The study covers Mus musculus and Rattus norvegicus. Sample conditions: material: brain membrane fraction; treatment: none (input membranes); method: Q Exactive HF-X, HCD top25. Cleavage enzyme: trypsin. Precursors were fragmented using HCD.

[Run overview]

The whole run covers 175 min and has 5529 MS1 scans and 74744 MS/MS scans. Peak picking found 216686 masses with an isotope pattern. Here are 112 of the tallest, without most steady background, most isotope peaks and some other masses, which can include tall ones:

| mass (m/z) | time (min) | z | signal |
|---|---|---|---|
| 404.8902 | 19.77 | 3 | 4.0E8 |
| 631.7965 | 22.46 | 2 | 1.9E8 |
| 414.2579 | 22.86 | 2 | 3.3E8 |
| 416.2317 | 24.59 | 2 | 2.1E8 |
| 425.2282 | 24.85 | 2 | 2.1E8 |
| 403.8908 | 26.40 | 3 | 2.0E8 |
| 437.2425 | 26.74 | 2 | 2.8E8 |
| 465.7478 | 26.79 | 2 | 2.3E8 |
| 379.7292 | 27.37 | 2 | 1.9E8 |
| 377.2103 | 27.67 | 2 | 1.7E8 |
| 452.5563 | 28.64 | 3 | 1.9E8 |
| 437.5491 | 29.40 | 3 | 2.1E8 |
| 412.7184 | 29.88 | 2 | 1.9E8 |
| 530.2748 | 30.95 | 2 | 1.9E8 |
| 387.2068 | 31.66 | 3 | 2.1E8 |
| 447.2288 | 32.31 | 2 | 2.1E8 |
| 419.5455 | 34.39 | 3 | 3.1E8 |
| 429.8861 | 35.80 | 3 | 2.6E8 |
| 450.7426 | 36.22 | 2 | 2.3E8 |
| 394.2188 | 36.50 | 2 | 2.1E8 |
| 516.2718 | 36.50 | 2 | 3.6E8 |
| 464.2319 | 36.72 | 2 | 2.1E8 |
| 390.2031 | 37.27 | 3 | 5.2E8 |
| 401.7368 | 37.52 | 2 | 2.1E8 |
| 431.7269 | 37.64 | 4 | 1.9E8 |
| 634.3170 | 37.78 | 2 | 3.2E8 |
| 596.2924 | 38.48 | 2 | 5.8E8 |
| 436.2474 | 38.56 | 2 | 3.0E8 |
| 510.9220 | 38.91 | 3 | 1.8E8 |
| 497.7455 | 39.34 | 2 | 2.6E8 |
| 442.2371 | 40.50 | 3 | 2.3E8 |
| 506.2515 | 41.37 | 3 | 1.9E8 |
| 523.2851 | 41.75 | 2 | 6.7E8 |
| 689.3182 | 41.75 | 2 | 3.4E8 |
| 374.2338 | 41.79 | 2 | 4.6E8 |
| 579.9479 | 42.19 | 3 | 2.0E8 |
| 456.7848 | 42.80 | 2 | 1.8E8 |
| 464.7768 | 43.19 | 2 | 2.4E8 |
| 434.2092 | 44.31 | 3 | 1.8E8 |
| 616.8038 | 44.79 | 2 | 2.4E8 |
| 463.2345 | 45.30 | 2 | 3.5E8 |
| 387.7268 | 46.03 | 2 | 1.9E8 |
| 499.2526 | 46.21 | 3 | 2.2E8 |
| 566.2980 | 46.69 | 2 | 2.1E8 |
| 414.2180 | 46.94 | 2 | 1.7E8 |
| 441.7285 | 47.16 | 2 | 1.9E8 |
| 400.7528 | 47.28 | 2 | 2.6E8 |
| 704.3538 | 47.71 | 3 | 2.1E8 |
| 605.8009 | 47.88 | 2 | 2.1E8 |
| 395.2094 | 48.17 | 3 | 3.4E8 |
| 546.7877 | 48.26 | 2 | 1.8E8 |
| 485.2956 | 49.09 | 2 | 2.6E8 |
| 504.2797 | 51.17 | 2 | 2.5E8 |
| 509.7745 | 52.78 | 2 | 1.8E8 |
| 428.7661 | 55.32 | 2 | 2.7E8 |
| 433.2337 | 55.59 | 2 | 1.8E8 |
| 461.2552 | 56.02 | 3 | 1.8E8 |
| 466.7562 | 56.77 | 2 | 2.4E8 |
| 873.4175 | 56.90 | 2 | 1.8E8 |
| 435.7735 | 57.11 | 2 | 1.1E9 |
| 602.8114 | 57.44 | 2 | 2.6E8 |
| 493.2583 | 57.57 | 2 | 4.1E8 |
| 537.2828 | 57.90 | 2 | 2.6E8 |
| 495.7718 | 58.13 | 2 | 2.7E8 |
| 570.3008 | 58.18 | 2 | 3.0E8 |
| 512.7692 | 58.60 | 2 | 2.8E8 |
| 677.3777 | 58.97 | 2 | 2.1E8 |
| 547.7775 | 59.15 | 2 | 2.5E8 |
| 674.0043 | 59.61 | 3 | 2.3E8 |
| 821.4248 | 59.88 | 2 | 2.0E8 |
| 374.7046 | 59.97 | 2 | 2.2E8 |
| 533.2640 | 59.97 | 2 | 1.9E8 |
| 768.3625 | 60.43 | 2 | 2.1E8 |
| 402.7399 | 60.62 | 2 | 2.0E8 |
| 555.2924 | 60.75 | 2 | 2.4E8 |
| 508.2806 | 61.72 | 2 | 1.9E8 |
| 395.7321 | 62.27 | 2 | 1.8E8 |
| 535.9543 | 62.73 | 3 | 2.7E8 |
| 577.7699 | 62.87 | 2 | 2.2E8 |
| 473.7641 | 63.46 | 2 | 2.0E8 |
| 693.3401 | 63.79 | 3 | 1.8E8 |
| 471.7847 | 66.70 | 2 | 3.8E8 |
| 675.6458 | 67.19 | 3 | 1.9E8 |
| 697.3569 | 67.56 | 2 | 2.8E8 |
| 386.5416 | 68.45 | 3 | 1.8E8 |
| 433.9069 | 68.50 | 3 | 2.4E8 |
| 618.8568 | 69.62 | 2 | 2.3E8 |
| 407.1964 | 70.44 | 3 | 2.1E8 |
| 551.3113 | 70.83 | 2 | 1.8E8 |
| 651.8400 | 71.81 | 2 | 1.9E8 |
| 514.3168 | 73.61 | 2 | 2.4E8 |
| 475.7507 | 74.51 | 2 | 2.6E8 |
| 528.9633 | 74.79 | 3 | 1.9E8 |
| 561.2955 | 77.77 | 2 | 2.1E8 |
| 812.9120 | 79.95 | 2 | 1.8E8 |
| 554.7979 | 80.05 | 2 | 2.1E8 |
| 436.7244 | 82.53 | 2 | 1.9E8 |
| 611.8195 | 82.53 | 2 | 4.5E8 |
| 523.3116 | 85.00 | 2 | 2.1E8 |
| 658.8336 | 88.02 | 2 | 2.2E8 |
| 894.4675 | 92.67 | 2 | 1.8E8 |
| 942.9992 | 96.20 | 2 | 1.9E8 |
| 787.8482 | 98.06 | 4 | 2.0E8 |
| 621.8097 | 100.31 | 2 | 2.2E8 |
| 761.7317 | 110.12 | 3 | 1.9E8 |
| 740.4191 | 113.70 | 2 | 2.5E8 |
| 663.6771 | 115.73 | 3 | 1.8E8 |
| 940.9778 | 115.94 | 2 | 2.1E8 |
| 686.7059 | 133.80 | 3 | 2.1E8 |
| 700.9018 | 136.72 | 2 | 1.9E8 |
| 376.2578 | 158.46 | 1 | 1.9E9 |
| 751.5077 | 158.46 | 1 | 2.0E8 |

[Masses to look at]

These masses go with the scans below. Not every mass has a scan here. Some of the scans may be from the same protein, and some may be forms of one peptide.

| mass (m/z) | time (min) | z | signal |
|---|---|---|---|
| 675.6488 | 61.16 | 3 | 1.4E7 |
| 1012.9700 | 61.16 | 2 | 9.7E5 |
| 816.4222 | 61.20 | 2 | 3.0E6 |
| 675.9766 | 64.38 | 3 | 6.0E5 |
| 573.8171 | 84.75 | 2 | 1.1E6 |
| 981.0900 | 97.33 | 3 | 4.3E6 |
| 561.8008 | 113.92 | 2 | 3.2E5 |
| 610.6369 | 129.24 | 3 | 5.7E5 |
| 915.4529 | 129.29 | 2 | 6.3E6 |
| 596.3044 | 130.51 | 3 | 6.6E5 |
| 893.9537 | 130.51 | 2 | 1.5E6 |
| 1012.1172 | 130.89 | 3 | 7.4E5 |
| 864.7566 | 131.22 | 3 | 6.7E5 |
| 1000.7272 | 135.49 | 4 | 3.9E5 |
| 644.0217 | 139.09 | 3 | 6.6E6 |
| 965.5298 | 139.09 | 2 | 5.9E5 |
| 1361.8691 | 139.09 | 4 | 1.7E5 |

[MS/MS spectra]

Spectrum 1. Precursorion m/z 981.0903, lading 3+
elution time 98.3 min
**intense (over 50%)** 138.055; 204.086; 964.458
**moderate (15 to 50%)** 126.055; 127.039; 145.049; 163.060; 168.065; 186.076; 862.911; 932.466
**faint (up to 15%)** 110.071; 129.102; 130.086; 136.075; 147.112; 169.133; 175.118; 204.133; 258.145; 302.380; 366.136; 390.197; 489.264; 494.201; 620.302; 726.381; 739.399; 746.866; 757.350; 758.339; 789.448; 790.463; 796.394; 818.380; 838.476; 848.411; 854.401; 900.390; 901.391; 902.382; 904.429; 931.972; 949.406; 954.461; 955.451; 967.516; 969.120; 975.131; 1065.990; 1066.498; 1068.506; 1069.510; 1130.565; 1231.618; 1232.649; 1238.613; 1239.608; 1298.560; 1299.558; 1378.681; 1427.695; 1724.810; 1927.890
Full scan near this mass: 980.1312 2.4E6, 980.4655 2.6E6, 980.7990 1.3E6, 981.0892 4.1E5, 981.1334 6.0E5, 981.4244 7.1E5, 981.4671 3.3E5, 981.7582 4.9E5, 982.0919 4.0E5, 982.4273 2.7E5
Proposed peptide: no peptide assigned

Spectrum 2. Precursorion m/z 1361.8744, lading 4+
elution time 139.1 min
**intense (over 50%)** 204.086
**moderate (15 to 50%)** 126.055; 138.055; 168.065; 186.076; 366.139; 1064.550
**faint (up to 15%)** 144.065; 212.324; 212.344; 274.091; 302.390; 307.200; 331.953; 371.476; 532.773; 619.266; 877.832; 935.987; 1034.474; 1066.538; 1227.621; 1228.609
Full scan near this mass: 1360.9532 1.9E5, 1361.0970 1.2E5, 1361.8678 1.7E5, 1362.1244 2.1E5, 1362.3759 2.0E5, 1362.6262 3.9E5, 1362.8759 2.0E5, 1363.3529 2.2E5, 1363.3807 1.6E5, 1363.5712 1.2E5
Proposed peptide: none found

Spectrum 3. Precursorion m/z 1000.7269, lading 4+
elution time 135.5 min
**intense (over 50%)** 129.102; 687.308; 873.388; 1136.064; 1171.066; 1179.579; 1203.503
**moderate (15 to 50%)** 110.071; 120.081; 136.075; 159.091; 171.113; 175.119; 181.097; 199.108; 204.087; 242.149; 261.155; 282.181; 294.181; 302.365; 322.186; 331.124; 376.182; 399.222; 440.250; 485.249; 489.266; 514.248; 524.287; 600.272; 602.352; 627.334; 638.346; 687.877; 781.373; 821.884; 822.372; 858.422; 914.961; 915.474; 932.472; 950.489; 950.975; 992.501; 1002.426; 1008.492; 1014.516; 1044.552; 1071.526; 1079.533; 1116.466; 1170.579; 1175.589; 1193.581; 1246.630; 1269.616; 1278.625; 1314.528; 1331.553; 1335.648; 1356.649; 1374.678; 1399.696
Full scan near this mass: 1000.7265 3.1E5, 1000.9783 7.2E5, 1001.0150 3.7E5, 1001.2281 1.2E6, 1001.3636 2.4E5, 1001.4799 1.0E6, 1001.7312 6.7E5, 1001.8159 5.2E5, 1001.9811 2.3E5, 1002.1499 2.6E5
Proposed peptide: KPPLFNMNAMSALYHIAQNESPTLQSNEWSDYFR - high
What each peak is:
- 175.119: y1
- 322.186: y2
- 485.249: y3
- 600.272: y4
- 687.308: y5
- 873.388: y6
- 1002.426: y7
- 1116.466: y8
- 1203.503: y9
- 1331.553: y10
- 821.884: y13++
- 858.422: b15++
- 914.961: b16++
- 950.489: b17++
- 1014.516: b18++
- 1071.526: b19++
- 1136.064: b20++
- 1179.579: b21++
- 1278.625: b23++
- 1314.528: y10-NH3
- 781.373: b14-NH3++
- 1170.579: b21-H2O++
- 1171.066: b21-NH3++
- 1269.616: b23-H2O++
- 171.113: int. PT-CO
- 181.097: int. PT-H2O
- 199.108: int. PT
- 242.149: int. LQ
- 261.155: int. LF
- 331.124: int. NES
- 399.222: int. SPTL
- 440.250: int. PTLQ
- 110.071: immonium H
- 120.081: immonium F
- 136.075: immonium Y
- 159.091: immonium W
- 822.372: y13++ isotope
- 915.474: b16++ isotope
- 950.975: b17++ isotope
Probable second peptide in the scan: ISVVWNDDDSSTLTIYNANIDDAGIYK/3 at m/z 1001.48, with y9 1008.492, y10 1079.533, y11 1193.581, y12 1356.649

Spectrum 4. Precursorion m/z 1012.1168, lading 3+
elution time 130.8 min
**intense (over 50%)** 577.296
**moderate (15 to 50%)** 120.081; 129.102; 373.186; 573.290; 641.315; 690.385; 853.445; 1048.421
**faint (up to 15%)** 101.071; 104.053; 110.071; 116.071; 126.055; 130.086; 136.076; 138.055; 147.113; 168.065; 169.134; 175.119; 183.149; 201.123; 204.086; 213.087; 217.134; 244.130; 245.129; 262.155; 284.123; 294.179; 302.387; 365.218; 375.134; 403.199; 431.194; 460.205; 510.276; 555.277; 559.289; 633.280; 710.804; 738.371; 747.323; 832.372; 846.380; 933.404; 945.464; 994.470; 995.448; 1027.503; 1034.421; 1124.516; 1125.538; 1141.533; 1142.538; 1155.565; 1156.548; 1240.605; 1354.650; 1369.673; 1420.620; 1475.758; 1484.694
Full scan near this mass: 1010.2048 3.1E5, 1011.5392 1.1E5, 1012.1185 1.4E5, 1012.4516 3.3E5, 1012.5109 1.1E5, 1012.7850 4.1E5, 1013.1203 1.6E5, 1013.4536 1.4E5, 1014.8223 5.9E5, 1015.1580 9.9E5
Proposed peptide: TDDKIC(+71.04)DADPFQMENVQC(+57.02)YLPDAFK - fairly high
What each peak is:
- 147.113: y1
- 294.179: y2
- 365.218: y3
- 577.296: y5
- 690.385: y6
- 853.445: y7
- 1141.533: y9
- 1240.605: y10
- 1354.650: y11
- 460.205: b4
- 573.290: b5
- 747.323: b6
- 933.404: b8
- 1048.421: b9
- 1420.620: b12
- 710.804: b12++
- 129.102: y1-H2O
- 130.086: y1-NH3
- 559.289: y5-H2O
- 995.448: y8-H2O
- 1124.516: y9-NH3
- 555.277: b5-H2O
- 213.087: int. DP
- 217.134: int. PF-CO
- 244.130: int. DK
- 245.129: int. PF
- 284.123: int. ADP
- 373.186: int. PFQ
- 375.134: int. MEN
- 431.194: int. ADPF
- 633.280: int. PFQME
- 101.071: immonium Q
- 104.053: immonium M
- 120.081: immonium F
- 136.076: immonium Y
- 1142.538: y9 isotope

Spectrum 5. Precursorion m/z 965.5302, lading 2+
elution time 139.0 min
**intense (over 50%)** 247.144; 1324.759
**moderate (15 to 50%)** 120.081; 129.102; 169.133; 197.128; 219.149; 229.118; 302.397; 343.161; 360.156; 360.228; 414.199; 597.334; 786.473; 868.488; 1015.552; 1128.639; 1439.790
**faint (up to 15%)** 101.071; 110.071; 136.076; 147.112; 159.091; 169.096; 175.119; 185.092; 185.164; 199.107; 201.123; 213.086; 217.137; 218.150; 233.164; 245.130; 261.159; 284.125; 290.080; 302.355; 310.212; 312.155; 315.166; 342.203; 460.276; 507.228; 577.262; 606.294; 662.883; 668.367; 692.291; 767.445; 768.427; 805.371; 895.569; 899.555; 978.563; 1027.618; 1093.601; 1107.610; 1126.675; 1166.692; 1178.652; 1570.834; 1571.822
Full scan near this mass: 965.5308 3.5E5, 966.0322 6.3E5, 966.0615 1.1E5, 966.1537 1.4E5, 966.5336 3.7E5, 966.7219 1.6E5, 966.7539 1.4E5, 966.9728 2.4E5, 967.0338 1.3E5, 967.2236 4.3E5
Proposed peptide: VFLMDPVIFTVAHLEAK - high
What each peak is:
- 147.112: y1
- 218.150: y2
- 460.276: y4
- 597.334: y5
- 668.367: y6
- 767.445: y7
- 868.488: y8
- 1015.552: y9
- 1128.639: y10
- 1324.759: y12
- 662.883: y12++
- 1439.790: y13
- 1570.834: y14
- 247.144: b2
- 360.228: b3
- 606.294: b5
- 129.102: y1-H2O
- 201.123: y2-NH3
- 219.149: a2
- 169.133: int. PV-CO
- 185.092: int. DP-CO
- 197.128: int. PV
- 213.086: int. DP
- 217.137: int. LM-CO
- 233.164: int. FL-CO
- 245.130: int. LM
- 261.159: int. FL
- 310.212: int. PVI
- 312.155: int. DPV
- 360.156: int. LMD
- 507.228: int. FLMD
- 110.071: immonium H
- 120.081: immonium F
- 1571.822: y14 isotope

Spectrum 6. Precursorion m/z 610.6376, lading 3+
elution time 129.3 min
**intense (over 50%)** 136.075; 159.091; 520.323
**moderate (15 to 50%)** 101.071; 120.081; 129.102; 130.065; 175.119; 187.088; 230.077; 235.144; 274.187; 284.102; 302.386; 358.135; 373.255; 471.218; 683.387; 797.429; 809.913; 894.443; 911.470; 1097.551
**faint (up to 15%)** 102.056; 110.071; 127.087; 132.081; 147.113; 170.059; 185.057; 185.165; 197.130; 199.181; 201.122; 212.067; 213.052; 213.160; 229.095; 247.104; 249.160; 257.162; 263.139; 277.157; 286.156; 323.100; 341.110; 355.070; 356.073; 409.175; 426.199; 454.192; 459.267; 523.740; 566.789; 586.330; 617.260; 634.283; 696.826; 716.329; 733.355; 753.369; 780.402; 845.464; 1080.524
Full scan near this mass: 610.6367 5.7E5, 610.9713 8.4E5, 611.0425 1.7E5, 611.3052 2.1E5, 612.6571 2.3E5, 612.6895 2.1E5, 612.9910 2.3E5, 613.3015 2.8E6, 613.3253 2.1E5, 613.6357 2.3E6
Proposed peptide: DNQLYVWNNYFVVR - high
What each peak is:
- 175.119: y1
- 274.187: y2
- 373.255: y3
- 520.323: y4
- 683.387: y5
- 797.429: y6
- 911.470: y7
- 1097.551: y8
- 230.077: b2
- 358.135: b3
- 471.218: b4
- 634.283: b5
- 733.355: b6
- 257.162: y2-NH3
- 780.402: y6-NH3
- 894.443: y7-NH3
- 1080.524: y8-NH3
- 212.067: b2-H2O
- 213.052: b2-NH3
- 341.110: b3-NH3
- 454.192: b4-NH3
- 617.260: b5-NH3
- 716.329: b6-NH3
- 229.095: int. NN
- 235.144: int. YV-CO
- 249.160: int. LY-CO
- 263.139: int. YV
- 277.157: int. LY
- 286.156: int. VW
- 101.071: immonium Q
- 120.081: immonium F
- 136.075: immonium Y
- 159.091: immonium W

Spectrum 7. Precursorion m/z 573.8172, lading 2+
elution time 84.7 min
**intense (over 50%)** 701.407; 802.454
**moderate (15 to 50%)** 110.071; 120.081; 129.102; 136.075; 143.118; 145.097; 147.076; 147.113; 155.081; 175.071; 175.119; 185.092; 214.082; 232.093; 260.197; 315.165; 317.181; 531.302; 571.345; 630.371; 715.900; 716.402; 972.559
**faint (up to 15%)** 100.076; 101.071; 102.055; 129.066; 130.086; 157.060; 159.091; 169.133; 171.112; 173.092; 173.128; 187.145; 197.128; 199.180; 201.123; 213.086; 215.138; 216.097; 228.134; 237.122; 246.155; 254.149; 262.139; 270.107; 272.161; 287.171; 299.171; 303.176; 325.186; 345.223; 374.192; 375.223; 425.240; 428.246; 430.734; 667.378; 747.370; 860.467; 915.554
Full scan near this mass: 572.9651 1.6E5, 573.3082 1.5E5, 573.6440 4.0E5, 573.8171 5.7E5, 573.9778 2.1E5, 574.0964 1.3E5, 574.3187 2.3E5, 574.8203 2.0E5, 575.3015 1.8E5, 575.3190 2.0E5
Proposed peptide: SSGLTAVWVAR - high
What each peak is:
- 175.119: y1
- 246.155: y2
- 345.223: y3
- 531.302: y4
- 630.371: y5
- 701.407: y6
- 802.454: y7
- 972.559: y9
- 175.071: b2
- 232.093: b3
- 157.060: b2-H2O
- 214.082: b3-H2O
- 147.076: a2
- 143.118: int. GL-CO
- 145.097: int. TA-CO
- 155.081: int. TA-H2O
- 171.112: int. GL
- 173.092: int. TA
- 187.145: int. LT-CO
- 197.128: int. LT-H2O
- 215.138: int. LT
- 254.149: int. GLT-H2O
- 272.161: int. GLT
- 159.091: immonium W

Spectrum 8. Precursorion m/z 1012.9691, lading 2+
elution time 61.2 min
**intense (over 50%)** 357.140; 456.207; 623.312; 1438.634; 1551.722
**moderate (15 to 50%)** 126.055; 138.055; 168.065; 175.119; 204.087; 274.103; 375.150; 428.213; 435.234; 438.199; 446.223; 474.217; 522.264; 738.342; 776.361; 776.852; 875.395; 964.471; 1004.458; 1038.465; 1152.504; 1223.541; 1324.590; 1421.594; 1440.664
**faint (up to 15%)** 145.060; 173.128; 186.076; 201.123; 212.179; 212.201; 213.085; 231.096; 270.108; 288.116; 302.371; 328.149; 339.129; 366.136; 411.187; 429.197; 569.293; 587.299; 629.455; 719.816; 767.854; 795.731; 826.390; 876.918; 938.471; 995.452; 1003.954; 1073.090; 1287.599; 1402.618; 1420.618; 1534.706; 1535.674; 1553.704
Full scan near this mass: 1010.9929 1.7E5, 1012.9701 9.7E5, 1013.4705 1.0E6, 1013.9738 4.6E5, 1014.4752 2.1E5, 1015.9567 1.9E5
Proposed peptide: SGETVINTANYHDTSPYR - high
What each peak is:
- 175.119: y1
- 435.234: y3
- 522.264: y4
- 623.312: y5
- 738.342: y6
- 875.395: y7
- 1038.465: y8
- 1152.504: y9
- 1223.541: y10
- 1324.590: y11
- 1438.634: y12
- 719.816: y12++
- 1551.722: y13
- 776.361: y13++
- 145.060: b2
- 274.103: b3
- 375.150: b4
- 474.217: b5
- 587.299: b6
- 1287.599: b12
- 1402.618: b13
- 1420.618: y12-H2O
- 1421.594: y12-NH3
- 1534.706: y13-NH3
- 767.854: y13-NH3++
- 357.140: b4-H2O
- 456.207: b5-H2O
- 569.293: b6-H2O
- 446.223: a5
- 1003.954: precursor-H2O++
- 1004.458: precursor-NH3++
- 173.128: int. TV-CO
- 201.123: int. TV
- 213.085: int. ET-H2O
- 231.096: int. ET
- 270.108: int. GET-H2O
- 288.116: int. GET
- 776.852: y13++ isotope

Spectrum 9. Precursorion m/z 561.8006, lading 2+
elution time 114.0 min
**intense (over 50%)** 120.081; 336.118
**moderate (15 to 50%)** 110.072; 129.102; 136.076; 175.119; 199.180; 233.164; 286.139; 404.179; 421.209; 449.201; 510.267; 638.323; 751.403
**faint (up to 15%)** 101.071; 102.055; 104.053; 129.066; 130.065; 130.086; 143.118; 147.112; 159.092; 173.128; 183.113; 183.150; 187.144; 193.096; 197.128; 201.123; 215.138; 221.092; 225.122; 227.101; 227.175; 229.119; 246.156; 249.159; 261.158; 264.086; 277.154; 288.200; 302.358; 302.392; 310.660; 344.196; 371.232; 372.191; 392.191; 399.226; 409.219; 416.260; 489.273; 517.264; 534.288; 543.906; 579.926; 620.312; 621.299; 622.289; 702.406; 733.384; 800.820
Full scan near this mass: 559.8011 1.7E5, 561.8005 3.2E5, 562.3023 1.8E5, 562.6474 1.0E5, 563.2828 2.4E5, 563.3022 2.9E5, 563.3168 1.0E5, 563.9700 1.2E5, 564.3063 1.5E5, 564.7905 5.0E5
Proposed peptide: (-17.03)-QLFLQTYAR - fairly high
What each peak is:
- 175.119: y1
- 246.156: y2
- 409.219: y3
- 510.267: y4
- 638.323: y5
- 751.403: y6
- 225.122: b2
- 372.191: b3
- 392.191: y3-NH3
- 620.312: y5-H2O
- 621.299: y5-NH3
- 310.660: y5-H2O++
- 197.128: a2
- 344.196: a3
- 233.164: int. LF-CO
- 261.158: int. LF
- 101.071: immonium Q
- 120.081: immonium F
- 136.076: immonium Y

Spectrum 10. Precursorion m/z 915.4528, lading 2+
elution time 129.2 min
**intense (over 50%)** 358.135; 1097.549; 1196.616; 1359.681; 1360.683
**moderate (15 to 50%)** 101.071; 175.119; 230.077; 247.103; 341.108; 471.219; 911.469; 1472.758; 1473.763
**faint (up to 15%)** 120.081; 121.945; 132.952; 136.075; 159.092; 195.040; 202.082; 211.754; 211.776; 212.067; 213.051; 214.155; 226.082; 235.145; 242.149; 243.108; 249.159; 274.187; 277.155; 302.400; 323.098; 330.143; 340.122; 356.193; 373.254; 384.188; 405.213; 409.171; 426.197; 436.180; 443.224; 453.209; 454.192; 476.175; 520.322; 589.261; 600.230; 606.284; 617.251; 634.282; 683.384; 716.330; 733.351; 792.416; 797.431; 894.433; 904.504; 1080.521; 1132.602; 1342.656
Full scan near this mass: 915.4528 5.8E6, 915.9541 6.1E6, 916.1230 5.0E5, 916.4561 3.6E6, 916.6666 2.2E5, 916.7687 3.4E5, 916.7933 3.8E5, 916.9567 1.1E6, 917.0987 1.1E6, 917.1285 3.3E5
The same neutral mass as scan 6, in a different charge state and at about the same time. Shared peaks include scan 6's y1, y2, y3, y4, y5, y6, y7 and y8.
Proposed peptide: DNQLYVWNNYFVVR - high
What each peak is:
- 175.119: y1
- 274.187: y2
- 373.254: y3
- 520.322: y4
- 683.384: y5
- 797.431: y6
- 911.469: y7
- 1097.549: y8
- 1196.616: y9
- 1359.681: y10
- 1472.758: y11
- 230.077: b2
- 358.135: b3
- 471.219: b4
- 634.282: b5
- 733.351: b6
- 1080.521: y8-NH3
- 1342.656: y10-NH3
- 212.067: b2-H2O
- 213.051: b2-NH3
- 340.122: b3-H2O
- 341.108: b3-NH3
- 453.209: b4-H2O
- 454.192: b4-NH3
- 617.251: b5-NH3
- 202.082: a2
- 330.143: a3
- 443.224: a4
- 606.284: a5
- 214.155: int. QL-CO
- 242.149: int. QL
- 243.108: int. NQ
- 249.159: int. LY-CO
- 277.155: int. LY
- 356.193: int. NQL
- 405.213: int. QLY
- 101.071: immonium Q
- 120.081: immonium F
- 136.075: immonium Y
- 159.092: immonium W
- 1360.683: y10 isotope
- 1473.763: y11 isotope

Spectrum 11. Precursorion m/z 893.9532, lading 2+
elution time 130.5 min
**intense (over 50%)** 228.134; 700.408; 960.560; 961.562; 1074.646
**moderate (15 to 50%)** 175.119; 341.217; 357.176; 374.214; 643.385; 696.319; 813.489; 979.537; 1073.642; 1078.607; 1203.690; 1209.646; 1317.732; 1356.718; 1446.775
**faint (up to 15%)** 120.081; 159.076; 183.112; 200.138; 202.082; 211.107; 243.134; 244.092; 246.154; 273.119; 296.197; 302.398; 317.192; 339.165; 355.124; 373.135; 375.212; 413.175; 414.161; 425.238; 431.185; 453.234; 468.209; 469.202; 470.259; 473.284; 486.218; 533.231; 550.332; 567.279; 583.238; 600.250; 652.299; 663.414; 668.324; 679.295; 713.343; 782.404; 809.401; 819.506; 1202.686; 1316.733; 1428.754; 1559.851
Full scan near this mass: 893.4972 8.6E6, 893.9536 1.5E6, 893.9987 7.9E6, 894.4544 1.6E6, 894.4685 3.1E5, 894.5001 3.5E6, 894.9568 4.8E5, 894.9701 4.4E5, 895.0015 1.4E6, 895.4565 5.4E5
Proposed peptide: SASNAFMVC(+57.02)GVLYVLR - fairly high
What each peak is:
- 175.119: y1
- 550.332: y4
- 663.414: y5
- 819.506: y7
- 979.537: y8
- 1078.607: y9
- 1209.646: y10
- 1356.718: y11
- 159.076: b2
- 431.185: b5
- 413.175: b5-H2O
- 414.161: b5-NH3
- 120.081: immonium F
Probable second peptide in the scan: LNLENEIFIGGLVGAAR/2 at m/z 893.50, with b2 228.134, y2 246.154, y3 317.192, b3 341.217, y4 374.214, b4 470.259, y5 473.284, y7 643.385, y8 700.408, b6 713.343, y9 813.489, y10 960.560, y11 1073.642, y12 1202.686, y13 1316.733

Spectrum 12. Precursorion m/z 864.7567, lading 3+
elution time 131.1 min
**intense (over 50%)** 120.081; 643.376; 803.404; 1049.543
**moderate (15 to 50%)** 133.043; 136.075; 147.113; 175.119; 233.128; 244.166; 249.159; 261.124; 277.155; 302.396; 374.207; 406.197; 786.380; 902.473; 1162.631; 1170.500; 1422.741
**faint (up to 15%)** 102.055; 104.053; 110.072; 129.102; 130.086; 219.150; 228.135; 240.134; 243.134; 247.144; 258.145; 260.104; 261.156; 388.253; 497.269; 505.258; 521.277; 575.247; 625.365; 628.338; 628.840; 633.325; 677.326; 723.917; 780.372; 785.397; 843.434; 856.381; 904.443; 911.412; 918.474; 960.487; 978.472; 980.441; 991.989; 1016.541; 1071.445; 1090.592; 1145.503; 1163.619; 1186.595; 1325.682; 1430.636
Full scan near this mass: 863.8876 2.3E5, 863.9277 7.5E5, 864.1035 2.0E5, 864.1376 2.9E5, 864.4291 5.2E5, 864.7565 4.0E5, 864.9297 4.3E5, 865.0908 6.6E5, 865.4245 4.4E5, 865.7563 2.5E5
Proposed peptide: YLEVQYDC(+57.02)VPYIFVC(+57.02)PGTLQK - high
What each peak is:
- 147.113: y1
- 388.253: y3
- 643.376: y6
- 803.404: y7
- 902.473: y8
- 1049.543: y9
- 1162.631: y10
- 1325.682: y11
- 1422.741: y12
- 277.155: b2
- 406.197: b3
- 505.258: b4
- 633.325: b5
- 911.412: b7
- 1071.445: b8
- 1170.500: b9
- 1430.636: b11
- 129.102: y1-H2O
- 130.086: y1-NH3
- 258.145: y2-NH3
- 625.365: y6-H2O
- 785.397: y7-H2O
- 786.380: y7-NH3
- 249.159: a2
- 219.150: int. FV-CO
- 228.135: int. VQ
- 233.128: int. PY-CO
- 243.134: int. LE
- 247.144: int. FV
- 260.104: int. C(+57.02)V
- 261.124: int. PY
- 261.156: int. IF
- 374.207: int. PYI
- 497.269: int. PGTLQ
- 521.277: int. PYIF
- 780.372: int. PYIFVC(+57.02)
- 102.055: immonium E
- 120.081: immonium F
- 133.043: immonium C(cam)
- 136.075: immonium Y
- 1163.619: y10 isotope

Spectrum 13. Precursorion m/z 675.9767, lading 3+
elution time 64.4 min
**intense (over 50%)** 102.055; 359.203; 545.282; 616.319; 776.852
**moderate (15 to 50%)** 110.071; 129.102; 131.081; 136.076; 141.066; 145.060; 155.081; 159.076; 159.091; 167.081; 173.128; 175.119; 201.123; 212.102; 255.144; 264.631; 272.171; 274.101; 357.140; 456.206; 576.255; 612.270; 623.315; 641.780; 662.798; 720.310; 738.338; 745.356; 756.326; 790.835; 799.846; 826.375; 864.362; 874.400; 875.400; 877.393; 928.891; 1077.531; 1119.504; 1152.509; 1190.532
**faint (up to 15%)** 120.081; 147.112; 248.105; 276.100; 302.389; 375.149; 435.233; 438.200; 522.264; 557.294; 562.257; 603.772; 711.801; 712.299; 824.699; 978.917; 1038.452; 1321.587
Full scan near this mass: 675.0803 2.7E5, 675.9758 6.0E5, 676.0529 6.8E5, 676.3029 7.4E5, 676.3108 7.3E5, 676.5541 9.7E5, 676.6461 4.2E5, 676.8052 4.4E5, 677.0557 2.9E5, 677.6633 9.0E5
Relative to scan 8, the neutral mass is about 0.98 Da heavier. The peaks in common include scan 8's y1, y3, y4, y5, y6, y7, y8 and y9. Moved by the same mass, divided by the ion's charge: that scan's y12++ to 720.310, y13++ to 776.852.
Proposed peptide: SGETVIN(+0.98)TANYHDTSPYR - high
What each peak is:
- 175.119: y1
- 435.233: y3
- 522.264: y4
- 623.315: y5
- 738.338: y6
- 875.400: y7
- 438.200: y7++
- 1038.452: y8
- 1152.509: y9
- 612.270: y10++
- 662.798: y11++
- 720.310: y12++
- 776.852: y13++
- 826.375: y14++
- 145.060: b2
- 274.101: b3
- 375.149: b4
- 874.400: b9
- 711.801: y12-NH3++
- 357.140: b4-H2O
- 456.206: b5-H2O
- 102.055: immonium E
- 110.071: immonium H
- 136.076: immonium Y
- 712.299: y12-NH3++ isotope

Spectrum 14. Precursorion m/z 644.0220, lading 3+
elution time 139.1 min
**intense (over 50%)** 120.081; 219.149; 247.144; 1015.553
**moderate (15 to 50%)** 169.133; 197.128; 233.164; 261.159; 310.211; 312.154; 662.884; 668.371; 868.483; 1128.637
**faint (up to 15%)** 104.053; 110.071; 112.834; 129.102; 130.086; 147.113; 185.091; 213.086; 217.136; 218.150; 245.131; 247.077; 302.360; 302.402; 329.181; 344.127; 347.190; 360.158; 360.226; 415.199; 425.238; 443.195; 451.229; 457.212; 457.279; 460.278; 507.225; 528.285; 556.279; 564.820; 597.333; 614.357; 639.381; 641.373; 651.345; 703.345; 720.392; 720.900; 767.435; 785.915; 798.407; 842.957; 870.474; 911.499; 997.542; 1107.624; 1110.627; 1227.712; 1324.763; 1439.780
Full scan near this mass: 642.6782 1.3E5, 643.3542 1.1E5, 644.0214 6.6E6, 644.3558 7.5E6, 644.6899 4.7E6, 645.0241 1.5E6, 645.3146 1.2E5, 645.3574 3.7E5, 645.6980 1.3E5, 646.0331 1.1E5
The same neutral mass as scan 5, at another charge and at about the same time. The peaks in common include that scan's y6, y7, y8, y9, y10, y12, y12++ and y13.
Proposed peptide: VFLMDPVIFTVAHLEAK - high
What each peak is:
- 147.113: y1
- 218.150: y2
- 347.190: y3
- 460.278: y4
- 597.333: y5
- 668.371: y6
- 767.435: y7
- 868.483: y8
- 1015.553: y9
- 1128.637: y10
- 564.820: y10++
- 1227.712: y11
- 614.357: y11++
- 1324.763: y12
- 662.884: y12++
- 1439.780: y13
- 720.392: y13++
- 785.915: y14++
- 247.144: b2
- 360.226: b3
- 703.345: b6
- 129.102: y1-H2O
- 130.086: y1-NH3
- 329.181: y3-H2O
- 651.345: y6-NH3
- 997.542: y9-H2O
- 1110.627: y10-H2O
- 219.149: a2
- 169.133: int. PV-CO
- 185.091: int. DP-CO
- 197.128: int. PV
- 213.086: int. DP
- 217.136: int. LM-CO
- 233.164: int. FL-CO
- 245.131: int. LM
- 247.077: int. MD
- 261.159: int. FL
- 310.211: int. PVI
- 312.154: int. DPV
- 344.127: int. MDP
- 360.158: int. LMD
- 425.238: int. DPVI
- 443.195: int. MDPV
- 451.229: int. AHLE
- 457.212: int. LMDP
- 457.279: int. PVIF
- 507.225: int. FLMD
- 104.053: immonium M
- 110.071: immonium H
- 120.081: immonium F
- 720.900: y13++ isotope

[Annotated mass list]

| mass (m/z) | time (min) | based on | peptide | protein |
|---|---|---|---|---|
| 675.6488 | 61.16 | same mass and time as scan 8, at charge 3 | SGETVINTANYHDTSPYR | Adgrl1 |
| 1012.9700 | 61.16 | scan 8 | SGETVINTANYHDTSPYR | Adgrl1 |
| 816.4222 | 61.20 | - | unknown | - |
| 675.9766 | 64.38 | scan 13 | SGETVIN(+0.98)TANYHDTSPYR | Adgrl1 |
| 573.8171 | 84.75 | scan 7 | SSGLTAVWVAR | Copa |
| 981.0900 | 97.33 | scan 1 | unknown | - |
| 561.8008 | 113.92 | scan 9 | (-17.03)-QLFLQTYAR | Copa |
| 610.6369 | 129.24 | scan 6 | DNQLYVWNNYFVVR | Adgrl1 |
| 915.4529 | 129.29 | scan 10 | DNQLYVWNNYFVVR | Adgrl1 |
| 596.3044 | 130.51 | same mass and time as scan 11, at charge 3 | SASNAFMVC(+57.02)GVLYVLR | Adgrl1 |
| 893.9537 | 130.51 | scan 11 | SASNAFMVC(+57.02)GVLYVLR | Adgrl1 |
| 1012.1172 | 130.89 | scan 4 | TDDKIC(+71.04)DADPFQMENVQC(+57.02)YLPDAFK | Adgrl1 |
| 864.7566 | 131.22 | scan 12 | YLEVQYDC(+57.02)VPYIFVC(+57.02)PGTLQK | Adgrl1 |
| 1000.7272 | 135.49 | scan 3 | KPPLFNMNAMSALYHIAQNESPTLQSNEWSDYFR | Taok1 |
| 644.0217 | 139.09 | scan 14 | VFLMDPVIFTVAHLEAK | Adgrl1 |
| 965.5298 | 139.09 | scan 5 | VFLMDPVIFTVAHLEAK | Adgrl1 |
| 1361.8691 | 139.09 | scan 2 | unknown | - |

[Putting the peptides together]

- Scans 4, 5, 6, 8, 10, 11, 12, 13 and 14: 6 peptides of Adhesion G protein-coupled receptor L1 (Adgrl1, Q80TR1). These scans cover residues 66-90, 121-141, 239-256, 309-324, 373-386 and 773-789 of its 1466 residues.
- Scans 7 and 9: 2 peptides of Coatomer subunit alpha (Copa, Q8CIE6). These scans cover residues 413-423 and 957-965 of its 1224 residues.